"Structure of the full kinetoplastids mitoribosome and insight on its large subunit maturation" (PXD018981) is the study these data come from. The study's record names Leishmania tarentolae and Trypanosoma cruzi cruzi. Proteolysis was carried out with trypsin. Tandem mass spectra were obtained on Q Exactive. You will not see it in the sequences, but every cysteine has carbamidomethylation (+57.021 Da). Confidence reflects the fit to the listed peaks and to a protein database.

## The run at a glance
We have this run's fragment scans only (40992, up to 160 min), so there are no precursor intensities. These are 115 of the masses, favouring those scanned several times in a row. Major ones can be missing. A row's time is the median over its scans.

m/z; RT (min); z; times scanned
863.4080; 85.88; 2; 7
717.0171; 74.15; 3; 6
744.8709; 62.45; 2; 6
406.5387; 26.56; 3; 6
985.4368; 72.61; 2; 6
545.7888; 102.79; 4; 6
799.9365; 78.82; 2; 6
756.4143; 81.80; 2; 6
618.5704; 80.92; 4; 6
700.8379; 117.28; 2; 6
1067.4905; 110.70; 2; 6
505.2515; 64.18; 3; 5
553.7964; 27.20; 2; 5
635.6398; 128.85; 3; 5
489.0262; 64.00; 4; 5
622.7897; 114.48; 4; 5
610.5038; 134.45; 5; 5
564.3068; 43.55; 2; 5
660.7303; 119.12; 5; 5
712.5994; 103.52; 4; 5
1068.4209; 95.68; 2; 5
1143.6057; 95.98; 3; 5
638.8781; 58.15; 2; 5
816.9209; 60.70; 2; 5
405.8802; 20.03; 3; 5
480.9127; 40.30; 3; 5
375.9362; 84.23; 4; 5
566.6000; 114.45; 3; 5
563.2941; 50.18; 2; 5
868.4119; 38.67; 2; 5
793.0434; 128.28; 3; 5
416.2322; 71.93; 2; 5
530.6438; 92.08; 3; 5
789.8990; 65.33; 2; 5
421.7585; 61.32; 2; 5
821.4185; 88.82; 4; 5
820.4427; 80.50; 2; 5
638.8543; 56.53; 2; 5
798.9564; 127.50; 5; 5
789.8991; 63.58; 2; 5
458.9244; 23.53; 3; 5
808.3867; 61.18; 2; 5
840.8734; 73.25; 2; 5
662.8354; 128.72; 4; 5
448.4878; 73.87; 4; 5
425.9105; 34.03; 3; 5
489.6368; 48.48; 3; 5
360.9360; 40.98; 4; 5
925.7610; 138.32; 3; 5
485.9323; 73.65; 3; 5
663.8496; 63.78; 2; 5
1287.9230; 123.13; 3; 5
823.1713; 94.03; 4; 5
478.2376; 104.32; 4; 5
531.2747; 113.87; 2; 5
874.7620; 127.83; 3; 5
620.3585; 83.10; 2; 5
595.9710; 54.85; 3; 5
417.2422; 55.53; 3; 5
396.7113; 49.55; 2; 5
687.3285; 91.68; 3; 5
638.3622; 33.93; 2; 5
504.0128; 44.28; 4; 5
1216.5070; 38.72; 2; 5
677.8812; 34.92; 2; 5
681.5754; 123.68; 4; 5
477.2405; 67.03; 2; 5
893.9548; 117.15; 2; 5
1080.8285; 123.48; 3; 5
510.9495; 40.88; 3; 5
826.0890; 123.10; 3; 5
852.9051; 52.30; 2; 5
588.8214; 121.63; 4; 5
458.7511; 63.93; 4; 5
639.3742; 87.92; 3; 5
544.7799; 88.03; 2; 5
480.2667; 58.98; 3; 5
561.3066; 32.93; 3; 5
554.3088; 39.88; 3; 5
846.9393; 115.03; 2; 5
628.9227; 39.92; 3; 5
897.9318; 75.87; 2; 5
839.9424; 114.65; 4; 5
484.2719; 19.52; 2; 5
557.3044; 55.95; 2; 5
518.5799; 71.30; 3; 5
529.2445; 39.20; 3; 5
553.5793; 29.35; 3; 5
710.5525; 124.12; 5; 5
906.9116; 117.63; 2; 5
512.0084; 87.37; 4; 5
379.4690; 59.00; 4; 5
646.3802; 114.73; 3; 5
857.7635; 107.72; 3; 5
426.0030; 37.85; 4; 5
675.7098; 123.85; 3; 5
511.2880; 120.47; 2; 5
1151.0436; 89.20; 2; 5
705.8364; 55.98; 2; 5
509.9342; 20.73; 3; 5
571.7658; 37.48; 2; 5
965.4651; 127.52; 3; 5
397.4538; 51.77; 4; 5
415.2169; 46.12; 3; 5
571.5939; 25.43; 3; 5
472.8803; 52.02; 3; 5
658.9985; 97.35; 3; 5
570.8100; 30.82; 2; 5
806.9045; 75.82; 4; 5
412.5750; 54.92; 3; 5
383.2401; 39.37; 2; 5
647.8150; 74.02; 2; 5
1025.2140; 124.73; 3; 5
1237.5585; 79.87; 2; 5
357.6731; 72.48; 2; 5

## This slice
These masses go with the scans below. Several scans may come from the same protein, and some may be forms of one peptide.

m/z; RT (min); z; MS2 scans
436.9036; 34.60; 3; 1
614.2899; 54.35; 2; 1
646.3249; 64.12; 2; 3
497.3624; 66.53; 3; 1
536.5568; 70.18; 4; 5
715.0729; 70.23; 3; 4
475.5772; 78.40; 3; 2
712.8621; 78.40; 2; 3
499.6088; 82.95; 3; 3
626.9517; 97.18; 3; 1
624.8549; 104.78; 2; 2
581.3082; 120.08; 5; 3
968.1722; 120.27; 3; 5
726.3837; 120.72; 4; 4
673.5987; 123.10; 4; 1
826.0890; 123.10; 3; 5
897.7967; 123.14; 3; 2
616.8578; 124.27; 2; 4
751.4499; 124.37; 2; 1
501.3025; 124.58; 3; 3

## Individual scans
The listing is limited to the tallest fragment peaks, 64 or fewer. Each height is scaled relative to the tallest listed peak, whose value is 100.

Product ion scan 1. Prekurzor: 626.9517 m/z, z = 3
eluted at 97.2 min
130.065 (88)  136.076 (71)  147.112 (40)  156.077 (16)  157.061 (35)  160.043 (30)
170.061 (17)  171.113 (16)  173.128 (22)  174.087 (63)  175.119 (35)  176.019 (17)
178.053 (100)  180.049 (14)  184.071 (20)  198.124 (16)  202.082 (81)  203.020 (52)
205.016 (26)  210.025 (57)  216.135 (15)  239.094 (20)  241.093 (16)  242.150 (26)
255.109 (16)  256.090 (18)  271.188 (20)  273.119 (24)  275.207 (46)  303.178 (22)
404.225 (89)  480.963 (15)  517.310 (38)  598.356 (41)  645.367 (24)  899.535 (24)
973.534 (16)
Peaks accounted for: no ion series assigned
Peptide matches: no reliable match

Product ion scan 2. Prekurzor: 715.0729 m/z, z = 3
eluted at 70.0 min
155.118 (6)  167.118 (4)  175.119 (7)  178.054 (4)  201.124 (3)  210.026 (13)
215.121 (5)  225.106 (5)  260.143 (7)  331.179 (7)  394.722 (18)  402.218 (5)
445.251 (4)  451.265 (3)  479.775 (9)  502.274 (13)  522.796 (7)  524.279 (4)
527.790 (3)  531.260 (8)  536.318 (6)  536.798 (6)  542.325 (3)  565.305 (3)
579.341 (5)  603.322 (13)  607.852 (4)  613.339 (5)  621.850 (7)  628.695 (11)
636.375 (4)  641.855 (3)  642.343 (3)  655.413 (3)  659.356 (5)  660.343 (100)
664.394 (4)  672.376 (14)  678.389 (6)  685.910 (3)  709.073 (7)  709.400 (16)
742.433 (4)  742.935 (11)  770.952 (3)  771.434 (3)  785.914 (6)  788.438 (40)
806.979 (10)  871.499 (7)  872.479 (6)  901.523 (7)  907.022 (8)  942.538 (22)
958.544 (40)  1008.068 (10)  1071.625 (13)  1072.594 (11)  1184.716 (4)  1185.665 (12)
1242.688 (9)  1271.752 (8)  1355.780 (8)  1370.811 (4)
Peaks accounted for: 175.119: y1+ | 394.722: b7++ | 451.265: b4+ | 531.260: y4-NH3+ | 565.305: y10++ | 613.339: y11-NH3++ | 621.850: y11++ | 678.389: y12++ | 709.073: parent-H2O+++ | 709.400: parent-NH3+++ | 788.438: b7+ | 901.523: b8+ | 1242.688: y11+ | 1355.780: y12+
Peptide matches:
1) LHISHSLLIPVQTVGMELR | 90%

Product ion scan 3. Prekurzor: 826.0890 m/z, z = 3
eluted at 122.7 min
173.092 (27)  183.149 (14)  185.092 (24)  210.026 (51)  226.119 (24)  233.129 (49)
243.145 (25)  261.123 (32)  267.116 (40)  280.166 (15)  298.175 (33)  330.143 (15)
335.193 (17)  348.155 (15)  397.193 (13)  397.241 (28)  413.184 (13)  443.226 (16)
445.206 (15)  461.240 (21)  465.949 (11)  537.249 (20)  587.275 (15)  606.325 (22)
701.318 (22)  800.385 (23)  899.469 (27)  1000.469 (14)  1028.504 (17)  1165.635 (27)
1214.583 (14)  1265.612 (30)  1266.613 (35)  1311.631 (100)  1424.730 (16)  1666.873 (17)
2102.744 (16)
Peaks accounted for: 185.092: int(PS) | 233.129: a2+ | 243.145: int(NK) | 261.123: b2+ | 280.166: int(PSL-H2O) | 298.175: int(PSL) | 330.143: b3-H2O+ | 335.193: y3+ | 348.155: b3+ | 413.184: int(PWE) | 443.226: b4-H2O+ | 461.240: b4+ | 587.275: y5+ | 701.318: y6+ | 800.385: y7+ | 899.469: y8+ | 1028.504: y9+ | 1165.635: b10+ | 1214.583: y10+ | 1311.631: y11+ | 1424.730: y12+ | 1666.873: y14+
Peptide matches:
1) YPSLVSYNKLPWEVVNHDSTK | 99%

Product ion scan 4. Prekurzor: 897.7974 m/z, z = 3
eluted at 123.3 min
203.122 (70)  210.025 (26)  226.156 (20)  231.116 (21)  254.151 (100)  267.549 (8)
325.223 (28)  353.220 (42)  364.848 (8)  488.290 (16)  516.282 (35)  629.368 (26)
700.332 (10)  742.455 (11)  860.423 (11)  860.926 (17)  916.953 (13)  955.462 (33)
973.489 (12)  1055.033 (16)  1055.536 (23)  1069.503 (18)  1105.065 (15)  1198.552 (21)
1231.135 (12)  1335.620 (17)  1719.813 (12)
Peaks accounted for: 203.122: a2+ | 231.116: b2+ | 254.151: int(PGV) | 353.220: int(PGVV) | 516.282: int(PGVVY) | 629.368: int(PGVVYL) | 860.423: y16++ | 860.926: y16++ isotope | 916.953: y17++ | 955.462: y8+ | 973.489: y18++ | 1055.033: y19++ | 1055.536: y19++ isotope | 1069.503: y9+ | 1198.552: y10+ | 1231.135: y23++ | 1335.620: y11+ | 1719.813: y16+
Peptide matches:
1) VMPGVVYLIGGKAAHENPSNFTAYR | 90%

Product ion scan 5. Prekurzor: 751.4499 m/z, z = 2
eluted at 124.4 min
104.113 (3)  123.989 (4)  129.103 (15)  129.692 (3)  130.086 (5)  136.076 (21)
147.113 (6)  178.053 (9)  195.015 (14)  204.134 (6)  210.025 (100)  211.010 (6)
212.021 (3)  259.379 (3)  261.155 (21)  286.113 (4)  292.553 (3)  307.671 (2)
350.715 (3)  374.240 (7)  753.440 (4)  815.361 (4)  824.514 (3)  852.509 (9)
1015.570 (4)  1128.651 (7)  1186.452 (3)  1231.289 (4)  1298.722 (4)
Peaks accounted for: 129.103: y1-H2O+ | 130.086: y1-NH3+ | 136.076: imm. Y | 147.113: y1+ | 204.134: y2+ | 261.155: y3+ | 374.240: y4+ | 753.440: b7+ | 824.514: a8+ | 852.509: b8+ | 1015.570: b9+ | 1128.651: b10+
Peptide matches:
1) LRVMPGVVYLIGGK | 98%

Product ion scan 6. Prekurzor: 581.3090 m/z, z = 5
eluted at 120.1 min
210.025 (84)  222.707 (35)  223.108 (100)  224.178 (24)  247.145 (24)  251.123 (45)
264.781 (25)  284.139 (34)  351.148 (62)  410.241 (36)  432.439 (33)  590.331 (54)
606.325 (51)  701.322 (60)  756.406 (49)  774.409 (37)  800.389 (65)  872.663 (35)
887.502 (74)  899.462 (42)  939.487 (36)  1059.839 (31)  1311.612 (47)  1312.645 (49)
Against scan 3, the neutral mass is about 426.26 Da heavier. Shared peaks include that scan's y6+, y7+ and y8+. Moved by the same mass: scan 3's b3+ to 774.409 (b7+ here), b4+ to 887.502 (b8+ here).
Peaks accounted for: 284.139: int(PW) | 410.241: b4-NH3+ | 590.331: b5+ | 701.322: y6+ | 756.406: b7-H2O+ | 774.409: b7+ | 800.389: y7+ | 887.502: b8+ | 899.462: y8+
Peptide matches:
1) ANLKYPSLVSYNKLPWEVVNHDSTK | 90%

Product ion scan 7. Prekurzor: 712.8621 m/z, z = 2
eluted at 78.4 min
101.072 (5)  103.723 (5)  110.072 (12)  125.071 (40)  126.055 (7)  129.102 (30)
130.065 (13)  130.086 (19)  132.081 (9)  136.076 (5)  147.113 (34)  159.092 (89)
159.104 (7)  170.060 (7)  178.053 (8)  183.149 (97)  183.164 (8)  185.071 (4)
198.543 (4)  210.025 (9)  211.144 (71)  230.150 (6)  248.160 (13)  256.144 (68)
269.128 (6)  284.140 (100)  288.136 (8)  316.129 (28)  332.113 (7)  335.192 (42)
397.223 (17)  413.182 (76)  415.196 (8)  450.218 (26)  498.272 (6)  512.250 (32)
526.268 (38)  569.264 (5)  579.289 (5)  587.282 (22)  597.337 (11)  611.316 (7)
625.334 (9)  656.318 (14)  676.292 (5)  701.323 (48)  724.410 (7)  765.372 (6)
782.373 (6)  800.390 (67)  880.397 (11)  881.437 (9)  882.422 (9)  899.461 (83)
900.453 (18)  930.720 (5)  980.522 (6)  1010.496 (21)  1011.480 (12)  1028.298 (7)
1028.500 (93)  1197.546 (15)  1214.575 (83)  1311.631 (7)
Compared with scan 3, the neutral mass is about 1051.54 Da lighter. Recurring here: scan 3's y3+, y5+, y6+, y7+, y8+, y9+, y10+ and y11+.
Peaks accounted for: 110.072: imm. H | 129.102: y1-H2O+ | 130.086: y1-NH3+ | 147.113: y1+ | 159.092: imm. W | 183.149: a2+ | 211.144: b2+ | 230.150: y2-H2O+ | 248.160: y2+ | 256.144: int(PW-CO) | 284.140: int(PW) | 288.136: int(WE-CO) | 316.129: int(WE) | 335.192: y3+ | 397.223: b3+ | 413.182: int(PWE) | 415.196: int(WEV) | 450.218: y4+ | 498.272: a4+ | 512.250: int(PWEV) | 526.268: b4+ | 569.264: y5-H2O+ | 587.282: y5+ | 597.337: a5+ | 611.316: int(PWEVV) | 625.334: b5+ | 656.318: y11++ | 701.323: y6+ | 724.410: b6+ | 782.373: y7-H2O+ | 800.390: y7+ | 881.437: y8-H2O+ | 882.422: y8-NH3+ | 899.461: y8+ | 1010.496: y9-H2O+ | 1011.480: y9-NH3+ | 1028.500: y9+ | 1197.546: y10-NH3+ | 1214.575: y10+ | 1311.631: y11+
Peptide matches:
1) LPWEVVNHDSTK | 99%

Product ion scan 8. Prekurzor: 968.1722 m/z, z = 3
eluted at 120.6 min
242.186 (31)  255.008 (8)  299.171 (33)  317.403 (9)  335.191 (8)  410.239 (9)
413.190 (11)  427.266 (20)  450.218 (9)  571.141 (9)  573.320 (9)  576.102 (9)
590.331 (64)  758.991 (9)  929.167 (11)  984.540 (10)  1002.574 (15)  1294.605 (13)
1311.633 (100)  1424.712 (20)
Against scan 3, this peptide measures about 426.25 Da heavier. Recurring here: that scan's y3+, y11+ and y12+.
Peaks accounted for: 242.186: int(LK) | 299.171: b3+ | 335.191: y3+ | 410.239: b4-NH3+ | 427.266: b4+ | 450.218: y4+ | 590.331: b5+ | 1294.605: y11-NH3+ | 1311.633: y11+ | 1424.712: y12+
Peptide matches:
1) ANLKYPSLVSYNKLPWEVVNHDSTK | 90%

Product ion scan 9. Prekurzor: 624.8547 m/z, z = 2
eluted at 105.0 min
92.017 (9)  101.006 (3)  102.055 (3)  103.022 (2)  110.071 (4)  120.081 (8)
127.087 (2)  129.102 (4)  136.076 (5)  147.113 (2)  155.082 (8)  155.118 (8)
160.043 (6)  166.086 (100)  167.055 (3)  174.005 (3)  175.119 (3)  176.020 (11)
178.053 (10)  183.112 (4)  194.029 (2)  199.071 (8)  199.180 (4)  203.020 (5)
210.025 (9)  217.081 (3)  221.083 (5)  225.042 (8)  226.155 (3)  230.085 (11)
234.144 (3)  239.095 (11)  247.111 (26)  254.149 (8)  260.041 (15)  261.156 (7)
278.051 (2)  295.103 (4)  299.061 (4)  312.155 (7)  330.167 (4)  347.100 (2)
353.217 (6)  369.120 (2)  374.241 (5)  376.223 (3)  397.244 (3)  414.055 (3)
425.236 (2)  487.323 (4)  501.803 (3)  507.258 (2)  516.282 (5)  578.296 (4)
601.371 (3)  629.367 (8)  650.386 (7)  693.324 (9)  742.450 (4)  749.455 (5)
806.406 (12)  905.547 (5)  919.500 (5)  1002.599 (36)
Against scan 5, the neutral mass is about 253.19 Da lighter. Shared peaks include that scan's y1+, y3+ and y4+.
Peaks accounted for: 129.102: y1-H2O+ | 136.076: imm. Y | 147.113: y1+ | 183.112: b2-CH4SO+ | 247.111: b2+ | 254.149: int(PGV) | 261.156: y3+ | 353.217: int(PGVV) | 374.241: y4+ | 376.223: int(VYL) | 487.323: y5+ | 501.803: y10++ | 516.282: int(PGVVY) | 629.367: int(PGVVYL) | 650.386: y6+ | 749.455: y7+ | 905.547: y9+ | 1002.599: y10+
Peptide matches:
1) VM[+15.9949]PGVVYLIGGK | 99%
Likely also present: ESLLLDACLSK (2+, m/z 624.83): 217.081: b2+ | 234.144: y2+ | 330.167: b3+ | 507.258: y4+ | 578.296: y5+ | 693.324: y6+ | 806.406: y7+

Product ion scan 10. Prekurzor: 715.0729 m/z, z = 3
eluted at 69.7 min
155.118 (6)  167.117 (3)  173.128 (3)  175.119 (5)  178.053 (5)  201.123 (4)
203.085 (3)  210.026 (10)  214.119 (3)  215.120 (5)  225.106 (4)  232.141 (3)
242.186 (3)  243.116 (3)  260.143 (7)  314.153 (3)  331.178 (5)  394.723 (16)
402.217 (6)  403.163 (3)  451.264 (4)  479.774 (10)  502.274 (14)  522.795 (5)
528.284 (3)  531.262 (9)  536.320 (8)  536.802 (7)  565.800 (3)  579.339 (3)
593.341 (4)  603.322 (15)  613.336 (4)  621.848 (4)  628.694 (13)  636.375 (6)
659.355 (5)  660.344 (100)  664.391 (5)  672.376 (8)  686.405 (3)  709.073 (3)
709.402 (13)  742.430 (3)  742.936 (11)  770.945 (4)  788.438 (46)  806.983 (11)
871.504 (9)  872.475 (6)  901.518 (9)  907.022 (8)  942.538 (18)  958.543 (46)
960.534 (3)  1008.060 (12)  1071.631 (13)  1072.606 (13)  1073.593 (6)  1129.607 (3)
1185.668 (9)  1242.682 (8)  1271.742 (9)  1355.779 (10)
Same precursor as scan 2 and at about the same time. Shared peaks include scan 2's b4+, b7+, b7++, b8+, y1+, y11+, y11++ and y12+.
Peaks accounted for: 175.119: y1+ | 394.723: b7++ | 451.264: b4+ | 531.262: y4-NH3+ | 613.336: y11-NH3++ | 621.848: y11++ | 709.073: parent-H2O+++ | 709.402: parent-NH3+++ | 788.438: b7+ | 901.518: b8+ | 1129.607: y10+ | 1242.682: y11+ | 1355.779: y12+
Peptide matches:
1) LHISHSLLIPVQTVGMELR | 90%

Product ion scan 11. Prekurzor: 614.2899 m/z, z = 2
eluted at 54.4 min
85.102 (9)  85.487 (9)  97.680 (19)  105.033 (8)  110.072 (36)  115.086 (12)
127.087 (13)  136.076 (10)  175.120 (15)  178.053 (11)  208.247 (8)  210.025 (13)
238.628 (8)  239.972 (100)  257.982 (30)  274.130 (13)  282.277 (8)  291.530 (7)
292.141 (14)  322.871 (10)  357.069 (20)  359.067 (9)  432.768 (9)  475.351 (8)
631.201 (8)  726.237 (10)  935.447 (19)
Peaks accounted for: no ion series assigned
Peptide matches: no confident match

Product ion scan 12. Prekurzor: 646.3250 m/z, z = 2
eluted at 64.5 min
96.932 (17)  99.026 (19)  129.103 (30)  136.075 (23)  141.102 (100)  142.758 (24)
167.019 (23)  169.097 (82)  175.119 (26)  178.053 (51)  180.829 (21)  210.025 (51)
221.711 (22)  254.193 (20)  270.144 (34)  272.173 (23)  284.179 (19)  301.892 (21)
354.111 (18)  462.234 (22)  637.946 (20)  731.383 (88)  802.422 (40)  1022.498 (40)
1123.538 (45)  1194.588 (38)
Peaks accounted for: 136.075: imm. Y | 141.102: a2+ | 169.097: b2+ | 175.119: y1+ | 270.144: b3+ | 1022.498: y8+ | 1123.538: y9+
Peptide matches:
1) APTNYEGVRER | 30%

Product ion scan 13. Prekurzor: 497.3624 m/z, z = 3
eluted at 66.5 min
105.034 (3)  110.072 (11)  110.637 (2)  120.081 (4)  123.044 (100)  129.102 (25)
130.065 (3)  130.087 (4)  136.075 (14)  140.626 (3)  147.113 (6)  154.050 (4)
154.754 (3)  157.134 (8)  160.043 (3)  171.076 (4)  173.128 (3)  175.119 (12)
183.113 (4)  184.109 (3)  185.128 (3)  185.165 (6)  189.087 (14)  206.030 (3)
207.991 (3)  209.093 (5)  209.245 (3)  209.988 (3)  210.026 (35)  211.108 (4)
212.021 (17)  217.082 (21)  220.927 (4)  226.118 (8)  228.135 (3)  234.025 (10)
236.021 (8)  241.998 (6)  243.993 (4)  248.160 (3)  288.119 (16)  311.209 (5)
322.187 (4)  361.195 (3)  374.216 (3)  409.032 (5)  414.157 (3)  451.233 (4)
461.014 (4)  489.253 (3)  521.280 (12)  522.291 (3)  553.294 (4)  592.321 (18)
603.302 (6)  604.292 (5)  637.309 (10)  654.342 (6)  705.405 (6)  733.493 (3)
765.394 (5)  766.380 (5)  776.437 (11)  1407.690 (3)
Peaks accounted for: no ion series assigned
Peptide matches: unknown

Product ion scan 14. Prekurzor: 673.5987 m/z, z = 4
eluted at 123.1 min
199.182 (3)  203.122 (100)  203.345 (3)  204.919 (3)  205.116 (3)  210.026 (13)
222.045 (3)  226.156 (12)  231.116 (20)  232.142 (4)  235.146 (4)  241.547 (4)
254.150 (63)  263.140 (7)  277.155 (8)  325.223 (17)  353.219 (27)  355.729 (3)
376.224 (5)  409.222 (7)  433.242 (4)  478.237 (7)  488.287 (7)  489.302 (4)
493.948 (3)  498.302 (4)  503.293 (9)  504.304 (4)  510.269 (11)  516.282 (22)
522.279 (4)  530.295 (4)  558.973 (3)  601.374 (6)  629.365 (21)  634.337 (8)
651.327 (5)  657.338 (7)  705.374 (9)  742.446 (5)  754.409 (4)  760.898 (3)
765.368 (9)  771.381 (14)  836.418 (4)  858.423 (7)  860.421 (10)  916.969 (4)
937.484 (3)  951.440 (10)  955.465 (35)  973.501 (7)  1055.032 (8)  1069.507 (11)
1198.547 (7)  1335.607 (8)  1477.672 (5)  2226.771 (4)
The same neutral mass as scan 4, in a different charge state and at about the same time. Recurring here: that scan's y8+, y9+, y10+, y11+, y16++, y17++, y18++ and y19++.
Peaks accounted for: 203.122: a2+ | 205.116: y3++ | 231.116: b2+ | 235.146: int(VY-CO) | 254.150: int(PGV) | 263.140: int(VY) | 277.155: int(YL) | 353.219: int(PGVV) | 376.224: int(VYL) | 409.222: y3+ | 478.237: y8++ | 510.269: y4+ | 516.282: int(PGVVY) | 629.365: int(PGVVYL) | 657.338: y5+ | 771.381: y6+ | 858.423: y7+ | 860.421: y16++ | 916.969: y17++ | 955.465: y8+ | 973.501: y18++ | 1055.032: y19++ | 1069.507: y9+ | 1198.547: y10+ | 1335.607: y11+ | 1477.672: y13+
Peptide matches:
1) VMPGVVYLIGGKAAHENPSNFTAYR | 99%

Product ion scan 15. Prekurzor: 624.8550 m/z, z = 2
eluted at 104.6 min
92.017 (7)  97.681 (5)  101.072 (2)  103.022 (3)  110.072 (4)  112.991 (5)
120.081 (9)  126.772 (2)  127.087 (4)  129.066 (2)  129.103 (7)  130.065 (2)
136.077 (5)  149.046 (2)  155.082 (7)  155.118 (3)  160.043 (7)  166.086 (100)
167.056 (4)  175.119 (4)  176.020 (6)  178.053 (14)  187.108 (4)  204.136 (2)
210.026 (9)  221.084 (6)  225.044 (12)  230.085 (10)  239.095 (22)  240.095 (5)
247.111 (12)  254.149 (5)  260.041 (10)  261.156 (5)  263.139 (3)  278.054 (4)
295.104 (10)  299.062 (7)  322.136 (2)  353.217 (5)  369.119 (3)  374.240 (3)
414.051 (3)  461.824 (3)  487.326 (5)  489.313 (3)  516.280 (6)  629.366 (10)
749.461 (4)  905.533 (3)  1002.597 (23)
Same precursor as scan 9 and at about the same time. The peaks in common include scan 9's b2+, y3+, y4+, y5+, y7+, y9+ and y10+.
Peaks accounted for: 129.103: y1-H2O+ | 136.077: imm. Y | 187.108: y2-NH3+ | 204.136: y2+ | 247.111: b2+ | 261.156: y3+ | 374.240: y4+ | 487.326: y5+ | 749.461: y7+ | 905.533: y9+ | 1002.597: y10+
Peptide matches:
1) VM[+15.9949]PGVVYLIGGK | 99%

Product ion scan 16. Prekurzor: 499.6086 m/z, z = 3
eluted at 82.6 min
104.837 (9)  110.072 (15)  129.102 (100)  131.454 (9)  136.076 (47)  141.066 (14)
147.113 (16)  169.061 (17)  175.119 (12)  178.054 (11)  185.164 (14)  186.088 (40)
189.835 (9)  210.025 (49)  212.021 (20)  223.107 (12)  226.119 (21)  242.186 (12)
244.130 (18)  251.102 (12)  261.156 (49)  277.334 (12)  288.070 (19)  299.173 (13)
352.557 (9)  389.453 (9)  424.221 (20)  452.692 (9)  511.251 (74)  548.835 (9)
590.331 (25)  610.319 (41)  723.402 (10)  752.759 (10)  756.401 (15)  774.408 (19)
Peaks accounted for: 129.102: y1-H2O+ | 136.076: imm. Y | 147.113: y1+ | 169.061: b2-NH3+ | 186.088: b2+ | 223.107: int(SY-CO) | 242.186: int(LK) | 244.130: y2-NH3+ | 251.102: int(SY) | 261.156: y2+ | 299.173: b3+ | 424.221: y3+ | 511.251: y4+ | 590.331: b5+ | 610.319: y5+ | 723.402: y6+ | 756.401: b7-H2O+ | 774.408: b7+
Peptide matches:
1) ANLKYPSLVSYNK | 99%

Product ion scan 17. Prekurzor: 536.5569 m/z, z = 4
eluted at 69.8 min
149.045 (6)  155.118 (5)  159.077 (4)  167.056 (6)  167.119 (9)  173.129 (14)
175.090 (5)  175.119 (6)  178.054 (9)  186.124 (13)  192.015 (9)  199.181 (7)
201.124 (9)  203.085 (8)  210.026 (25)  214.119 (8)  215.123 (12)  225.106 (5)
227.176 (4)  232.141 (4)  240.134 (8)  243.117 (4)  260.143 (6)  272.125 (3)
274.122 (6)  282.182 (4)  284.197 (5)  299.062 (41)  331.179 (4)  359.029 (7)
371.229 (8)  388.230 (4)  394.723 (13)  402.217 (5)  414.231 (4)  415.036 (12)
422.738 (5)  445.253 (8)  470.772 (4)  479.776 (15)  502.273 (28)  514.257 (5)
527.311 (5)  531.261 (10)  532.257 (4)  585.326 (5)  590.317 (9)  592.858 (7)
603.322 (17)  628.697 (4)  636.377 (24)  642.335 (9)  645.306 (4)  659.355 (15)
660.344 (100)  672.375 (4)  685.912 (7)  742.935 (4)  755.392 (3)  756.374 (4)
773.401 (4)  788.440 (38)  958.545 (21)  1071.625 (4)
The same neutral mass as scan 2, at another charge and at about the same time. The peaks in common include scan 2's b7+, b7++ and y1+.
Peaks accounted for: 175.119: y1+ | 371.229: b10+++ | 394.723: b7++ | 531.261: y4-NH3+ | 788.440: b7+
Peptide matches:
1) LHISHSLLIPVQTVGMELR | 60%

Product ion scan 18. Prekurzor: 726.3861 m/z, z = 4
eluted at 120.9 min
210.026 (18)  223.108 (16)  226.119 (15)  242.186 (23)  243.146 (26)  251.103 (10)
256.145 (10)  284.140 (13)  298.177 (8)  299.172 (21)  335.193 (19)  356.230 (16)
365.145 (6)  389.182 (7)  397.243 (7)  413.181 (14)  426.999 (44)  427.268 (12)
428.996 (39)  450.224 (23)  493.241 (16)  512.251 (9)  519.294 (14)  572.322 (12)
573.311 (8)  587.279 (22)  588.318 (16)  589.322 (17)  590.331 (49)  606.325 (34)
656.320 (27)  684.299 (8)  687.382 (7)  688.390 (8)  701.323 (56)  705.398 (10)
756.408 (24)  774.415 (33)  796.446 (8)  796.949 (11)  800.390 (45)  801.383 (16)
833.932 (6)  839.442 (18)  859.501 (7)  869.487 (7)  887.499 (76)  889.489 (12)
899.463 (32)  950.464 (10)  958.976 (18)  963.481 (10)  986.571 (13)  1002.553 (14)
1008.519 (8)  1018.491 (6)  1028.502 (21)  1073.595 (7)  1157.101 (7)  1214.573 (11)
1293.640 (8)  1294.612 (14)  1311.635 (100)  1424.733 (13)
The same neutral mass as scan 6, in a different charge state. Shared peaks include scan 6's b5+, b7+, b8+, y6+, y7+ and y8+.
Peaks accounted for: 223.108: int(SY-CO) | 242.186: int(LK) | 243.146: int(NK) | 251.103: int(SY) | 256.145: int(PW-CO) | 284.140: int(PW) | 298.177: int(PSL) | 299.172: b3+ | 335.193: y3+ | 356.230: int(NLK) | 365.145: int(SYN) | 397.243: int(PSLV) | 413.181: int(PWE) | 427.268: b4+ | 450.224: y4+ | 493.241: int(SYNK) | 512.251: int(PWEV) | 519.294: int(NLKY) | 572.322: b5-H2O+ | 587.279: y5+ | 590.331: b5+ | 656.320: y11++ | 684.299: y6-NH3+ | 687.382: b6+ | 701.323: y6+ | 756.408: b7-H2O+ | 774.415: b7+ | 796.446: b14++ | 796.949: b14++ isotope | 800.390: y7+ | 833.932: y14++ | 859.501: a8+ | 869.487: b8-H2O+ | 887.499: b8+ | 899.463: y8+ | 950.464: y16-NH3++ | 958.976: y16++ | 986.571: b9+ | 1008.519: y17++ | 1028.502: y9+ | 1073.595: b10+ | 1157.101: y20++ | 1214.573: y10+ | 1294.612: y11-NH3+ | 1311.635: y11+ | 1424.733: y12+
Peptide matches:
1) ANLKYPSLVSYNKLPWEVVNHDSTK | 99%

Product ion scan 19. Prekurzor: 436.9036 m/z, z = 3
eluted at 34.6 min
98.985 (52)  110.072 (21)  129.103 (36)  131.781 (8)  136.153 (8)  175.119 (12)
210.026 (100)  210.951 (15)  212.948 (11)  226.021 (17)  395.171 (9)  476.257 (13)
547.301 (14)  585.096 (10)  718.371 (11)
Peaks accounted for: 110.072: imm. H | 175.119: y1+ | 476.257: y4+ | 547.301: y5+ | 718.371: y7+
Peptide matches:
1) VTRPHGNAGMIR | 90%

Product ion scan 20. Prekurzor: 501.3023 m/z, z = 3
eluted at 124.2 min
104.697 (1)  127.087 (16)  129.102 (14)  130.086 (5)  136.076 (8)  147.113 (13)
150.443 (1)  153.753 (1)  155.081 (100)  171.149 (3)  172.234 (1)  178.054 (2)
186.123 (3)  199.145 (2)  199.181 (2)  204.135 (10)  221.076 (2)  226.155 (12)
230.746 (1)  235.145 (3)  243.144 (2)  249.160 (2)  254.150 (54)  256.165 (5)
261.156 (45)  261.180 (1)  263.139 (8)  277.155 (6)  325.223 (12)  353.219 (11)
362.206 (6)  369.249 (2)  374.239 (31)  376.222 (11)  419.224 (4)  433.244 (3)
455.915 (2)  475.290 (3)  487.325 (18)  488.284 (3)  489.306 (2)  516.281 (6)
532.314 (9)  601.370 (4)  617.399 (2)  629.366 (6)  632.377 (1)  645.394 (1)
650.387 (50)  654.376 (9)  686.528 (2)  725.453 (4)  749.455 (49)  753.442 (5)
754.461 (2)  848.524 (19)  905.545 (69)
Same neutral mass as scan 5, at another charge and at about the same time. Shared peaks include scan 5's b7+, y1+, y2+, y3+ and y4+.
Peaks accounted for: 127.087: b2-NH3++ | 129.102: y1-H2O+ | 130.086: y1-NH3+ | 136.076: imm. Y | 147.113: y1+ | 155.081: int(PG) | 171.149: int(VV-CO) | 186.123: y2-H2O+ | 199.145: int(VV) | 204.135: y2+ | 235.145: int(VY-CO) | 243.144: y3-H2O+ | 249.160: int(YL-CO) | 254.150: int(PGV) | 256.165: int(GVV) | 261.156: y3+ | 263.139: int(VY) | 277.155: int(YL) | 353.219: int(PGVV) | 362.206: int(VVY) | 374.239: y4+ | 376.222: int(VYL) | 475.290: int(VVYL) | 487.325: y5+ | 489.306: int(VYLI) | 516.281: int(PGVVY) | 629.366: int(PGVVYL) | 650.387: y6+ | 654.376: b6+ | 725.453: a7+ | 749.455: y7+ | 753.442: b7+ | 848.524: y8+ | 905.545: y9+
Peptide matches:
1) LRVMPGVVYLIGGK | 99%

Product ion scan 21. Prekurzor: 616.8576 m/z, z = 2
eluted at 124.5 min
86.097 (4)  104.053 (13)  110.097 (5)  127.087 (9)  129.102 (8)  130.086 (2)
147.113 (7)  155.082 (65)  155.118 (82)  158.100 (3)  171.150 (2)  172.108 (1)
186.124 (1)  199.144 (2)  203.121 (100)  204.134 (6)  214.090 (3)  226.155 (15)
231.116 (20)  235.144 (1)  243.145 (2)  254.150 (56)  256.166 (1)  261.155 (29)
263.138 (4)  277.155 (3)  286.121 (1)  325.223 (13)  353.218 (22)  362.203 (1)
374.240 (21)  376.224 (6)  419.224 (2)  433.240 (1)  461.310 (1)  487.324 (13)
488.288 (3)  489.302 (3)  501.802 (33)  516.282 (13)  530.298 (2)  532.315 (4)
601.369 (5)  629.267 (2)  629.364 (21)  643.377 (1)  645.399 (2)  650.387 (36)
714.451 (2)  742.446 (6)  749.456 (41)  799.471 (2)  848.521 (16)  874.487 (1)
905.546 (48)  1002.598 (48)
Against scan 9, the neutral mass is about 15.99 Da lighter. Shared peaks include scan 9's y3+, y4+, y5+, y6+, y7+, y9+, y10+ and y10++. Moved by the same mass: that scan's b2+ to 231.116.
Peaks accounted for: 86.097: imm. L/I | 104.053: imm. M | 127.087: int(PG-CO) | 129.102: y1-H2O+ | 130.086: y1-NH3+ | 147.113: y1+ | 155.082: int(PG) | 171.150: int(VV-CO) | 186.124: y2-H2O+ | 199.144: int(VV) | 203.121: a2+ | 204.134: y2+ | 231.116: b2+ | 235.144: int(VY-CO) | 243.145: y3-H2O+ | 254.150: int(PGV) | 256.166: int(GVV) | 261.155: y3+ | 263.138: int(VY) | 277.155: int(YL) | 286.121: int(MPG) | 353.218: int(PGVV) | 374.240: y4+ | 376.224: int(VYL) | 487.324: y5+ | 501.802: y10++ | 516.282: int(PGVVY) | 629.364: int(PGVVYL) | 650.387: y6+ | 749.456: y7+ | 848.521: y8+ | 905.546: y9+ | 1002.598: y10+
Peptide matches:
1) VMPGVVYLIGGK | 99%

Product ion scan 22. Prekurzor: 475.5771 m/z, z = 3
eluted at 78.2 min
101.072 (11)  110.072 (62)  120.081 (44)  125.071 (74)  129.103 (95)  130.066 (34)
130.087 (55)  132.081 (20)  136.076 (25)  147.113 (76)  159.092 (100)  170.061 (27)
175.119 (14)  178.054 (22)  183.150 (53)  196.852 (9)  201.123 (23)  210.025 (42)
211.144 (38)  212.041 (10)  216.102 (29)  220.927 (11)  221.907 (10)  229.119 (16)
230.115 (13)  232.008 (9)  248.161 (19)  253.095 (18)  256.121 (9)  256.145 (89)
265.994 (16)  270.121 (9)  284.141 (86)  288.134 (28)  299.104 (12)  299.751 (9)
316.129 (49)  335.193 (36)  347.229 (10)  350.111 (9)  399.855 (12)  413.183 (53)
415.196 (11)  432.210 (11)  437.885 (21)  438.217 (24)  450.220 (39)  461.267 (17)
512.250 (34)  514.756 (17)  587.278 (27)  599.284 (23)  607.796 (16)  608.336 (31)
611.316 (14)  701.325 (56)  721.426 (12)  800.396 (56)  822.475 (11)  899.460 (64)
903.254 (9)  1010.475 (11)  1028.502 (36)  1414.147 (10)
The same neutral mass as scan 7, in a different charge state and at about the same time. Recurring here: scan 7's y2+, y3+, y4+, y5+, y6+, y7+, y8+ and y9+.
Peaks accounted for: 110.072: imm. H | 129.103: y1-H2O+ | 130.087: y1-NH3+ | 147.113: y1+ | 183.150: a2+ | 201.123: int(EV-CO) | 211.144: b2+ | 229.119: int(EV) | 248.161: y2+ | 253.095: int(HD) | 256.145: int(PW-CO) | 284.141: int(PW) | 288.134: int(WE-CO) | 316.129: int(WE) | 335.193: y3+ | 413.183: int(PWE) | 415.196: int(WEV) | 432.210: y4-H2O+ | 437.885: y11+++ | 438.217: y11+++ isotope | 450.220: y4+ | 512.250: int(PWEV) | 514.756: y9++ | 587.278: y5+ | 599.284: y10-NH3++ | 607.796: y10++ | 611.316: int(PWEVV) | 701.325: y6+ | 800.396: y7+ | 899.460: y8+ | 1028.502: y9+
Peptide matches:
1) LPWEVVNHDSTK | 99%

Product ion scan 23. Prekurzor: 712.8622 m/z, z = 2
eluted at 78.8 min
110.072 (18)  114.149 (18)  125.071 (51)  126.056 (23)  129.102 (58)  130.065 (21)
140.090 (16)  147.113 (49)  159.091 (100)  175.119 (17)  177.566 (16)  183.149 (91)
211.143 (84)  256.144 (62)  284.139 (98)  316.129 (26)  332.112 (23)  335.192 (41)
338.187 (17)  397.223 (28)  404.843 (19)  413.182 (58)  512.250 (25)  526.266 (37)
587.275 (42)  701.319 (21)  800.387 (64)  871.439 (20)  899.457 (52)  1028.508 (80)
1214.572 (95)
Same precursor as scan 7 and at about the same time. Shared peaks include that scan's y1+, y3+, y5+, y6+, y7+, y8+, y9+ and y10+.
Peaks accounted for: 110.072: imm. H | 129.102: y1-H2O+ | 147.113: y1+ | 159.091: imm. W | 183.149: a2+ | 211.143: b2+ | 256.144: int(PW-CO) | 284.139: int(PW) | 316.129: int(WE) | 335.192: y3+ | 397.223: b3+ | 413.182: int(PWE) | 512.250: int(PWEV) | 526.266: b4+ | 587.275: y5+ | 701.319: y6+ | 800.387: y7+ | 899.457: y8+ | 1028.508: y9+ | 1214.572: y10+
Peptide matches:
1) LPWEVVNHDSTK | 99%

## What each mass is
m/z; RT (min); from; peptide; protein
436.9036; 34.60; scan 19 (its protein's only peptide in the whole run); VTRPHGNAGMIR; Ribosomal protein l35a, putative (A0A640KRQ4) (rests on one peptide)
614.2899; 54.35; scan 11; unassigned; -
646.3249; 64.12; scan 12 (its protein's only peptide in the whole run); APTNYEGVRER (only a guess); Trans-splicing factor, putative (A0A640KQG7), if the peptide is right (rests on one peptide)
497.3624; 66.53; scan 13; unassigned; -
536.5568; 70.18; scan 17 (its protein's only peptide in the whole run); LHISHSLLIPVQTVGMELR (uncertain); Non-canonical E2 ubiquitin-conjugating enzyme C-terminal domain-containing protein (A0A2V2WT84), if the peptide is right (rests on one peptide)
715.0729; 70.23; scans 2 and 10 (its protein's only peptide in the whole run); LHISHSLLIPVQTVGMELR; Non-canonical E2 ubiquitin-conjugating enzyme C-terminal domain-containing protein (A0A2V2WT84) (rests on one peptide)
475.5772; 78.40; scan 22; LPWEVVNHDSTK; Uncharacterized protein (A0A640KAH6)
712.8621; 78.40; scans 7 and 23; LPWEVVNHDSTK; Uncharacterized protein (A0A640KAH6)
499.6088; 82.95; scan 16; ANLKYPSLVSYNK; Uncharacterized protein (A0A640KAH6)
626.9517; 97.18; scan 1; unassigned; -
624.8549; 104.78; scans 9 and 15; VM[+15.9949]PGVVYLIGGK; Uncharacterized protein (A0A640KAH6)
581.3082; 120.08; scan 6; ANLKYPSLVSYNKLPWEVVNHDSTK; Uncharacterized protein (A0A640KAH6)
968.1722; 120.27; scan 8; ANLKYPSLVSYNKLPWEVVNHDSTK; Uncharacterized protein (A0A640KAH6)
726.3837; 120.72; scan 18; ANLKYPSLVSYNKLPWEVVNHDSTK; Uncharacterized protein (A0A640KAH6)
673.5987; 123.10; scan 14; VMPGVVYLIGGKAAHENPSNFTAYR; Uncharacterized protein (A0A640KAH6)
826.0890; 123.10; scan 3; YPSLVSYNKLPWEVVNHDSTK; Uncharacterized protein (A0A640KAH6)
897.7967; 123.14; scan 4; VMPGVVYLIGGKAAHENPSNFTAYR; Uncharacterized protein (A0A640KAH6)
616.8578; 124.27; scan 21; VMPGVVYLIGGK; Uncharacterized protein (A0A640KAH6)
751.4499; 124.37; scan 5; LRVMPGVVYLIGGK; Uncharacterized protein (A0A640KAH6)
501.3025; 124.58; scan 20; LRVMPGVVYLIGGK; Uncharacterized protein (A0A640KAH6)

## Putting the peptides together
- Scans 3, 4, 5, 6, 7, 8, 9, 14, 15, 16, 18, 20, 21, 22 and 23: 7 peptides of Uncharacterized protein (LtaPh_0801200, A0A640KAH6). These scans cover residues 15-39 and 77-103 of its 269 residues.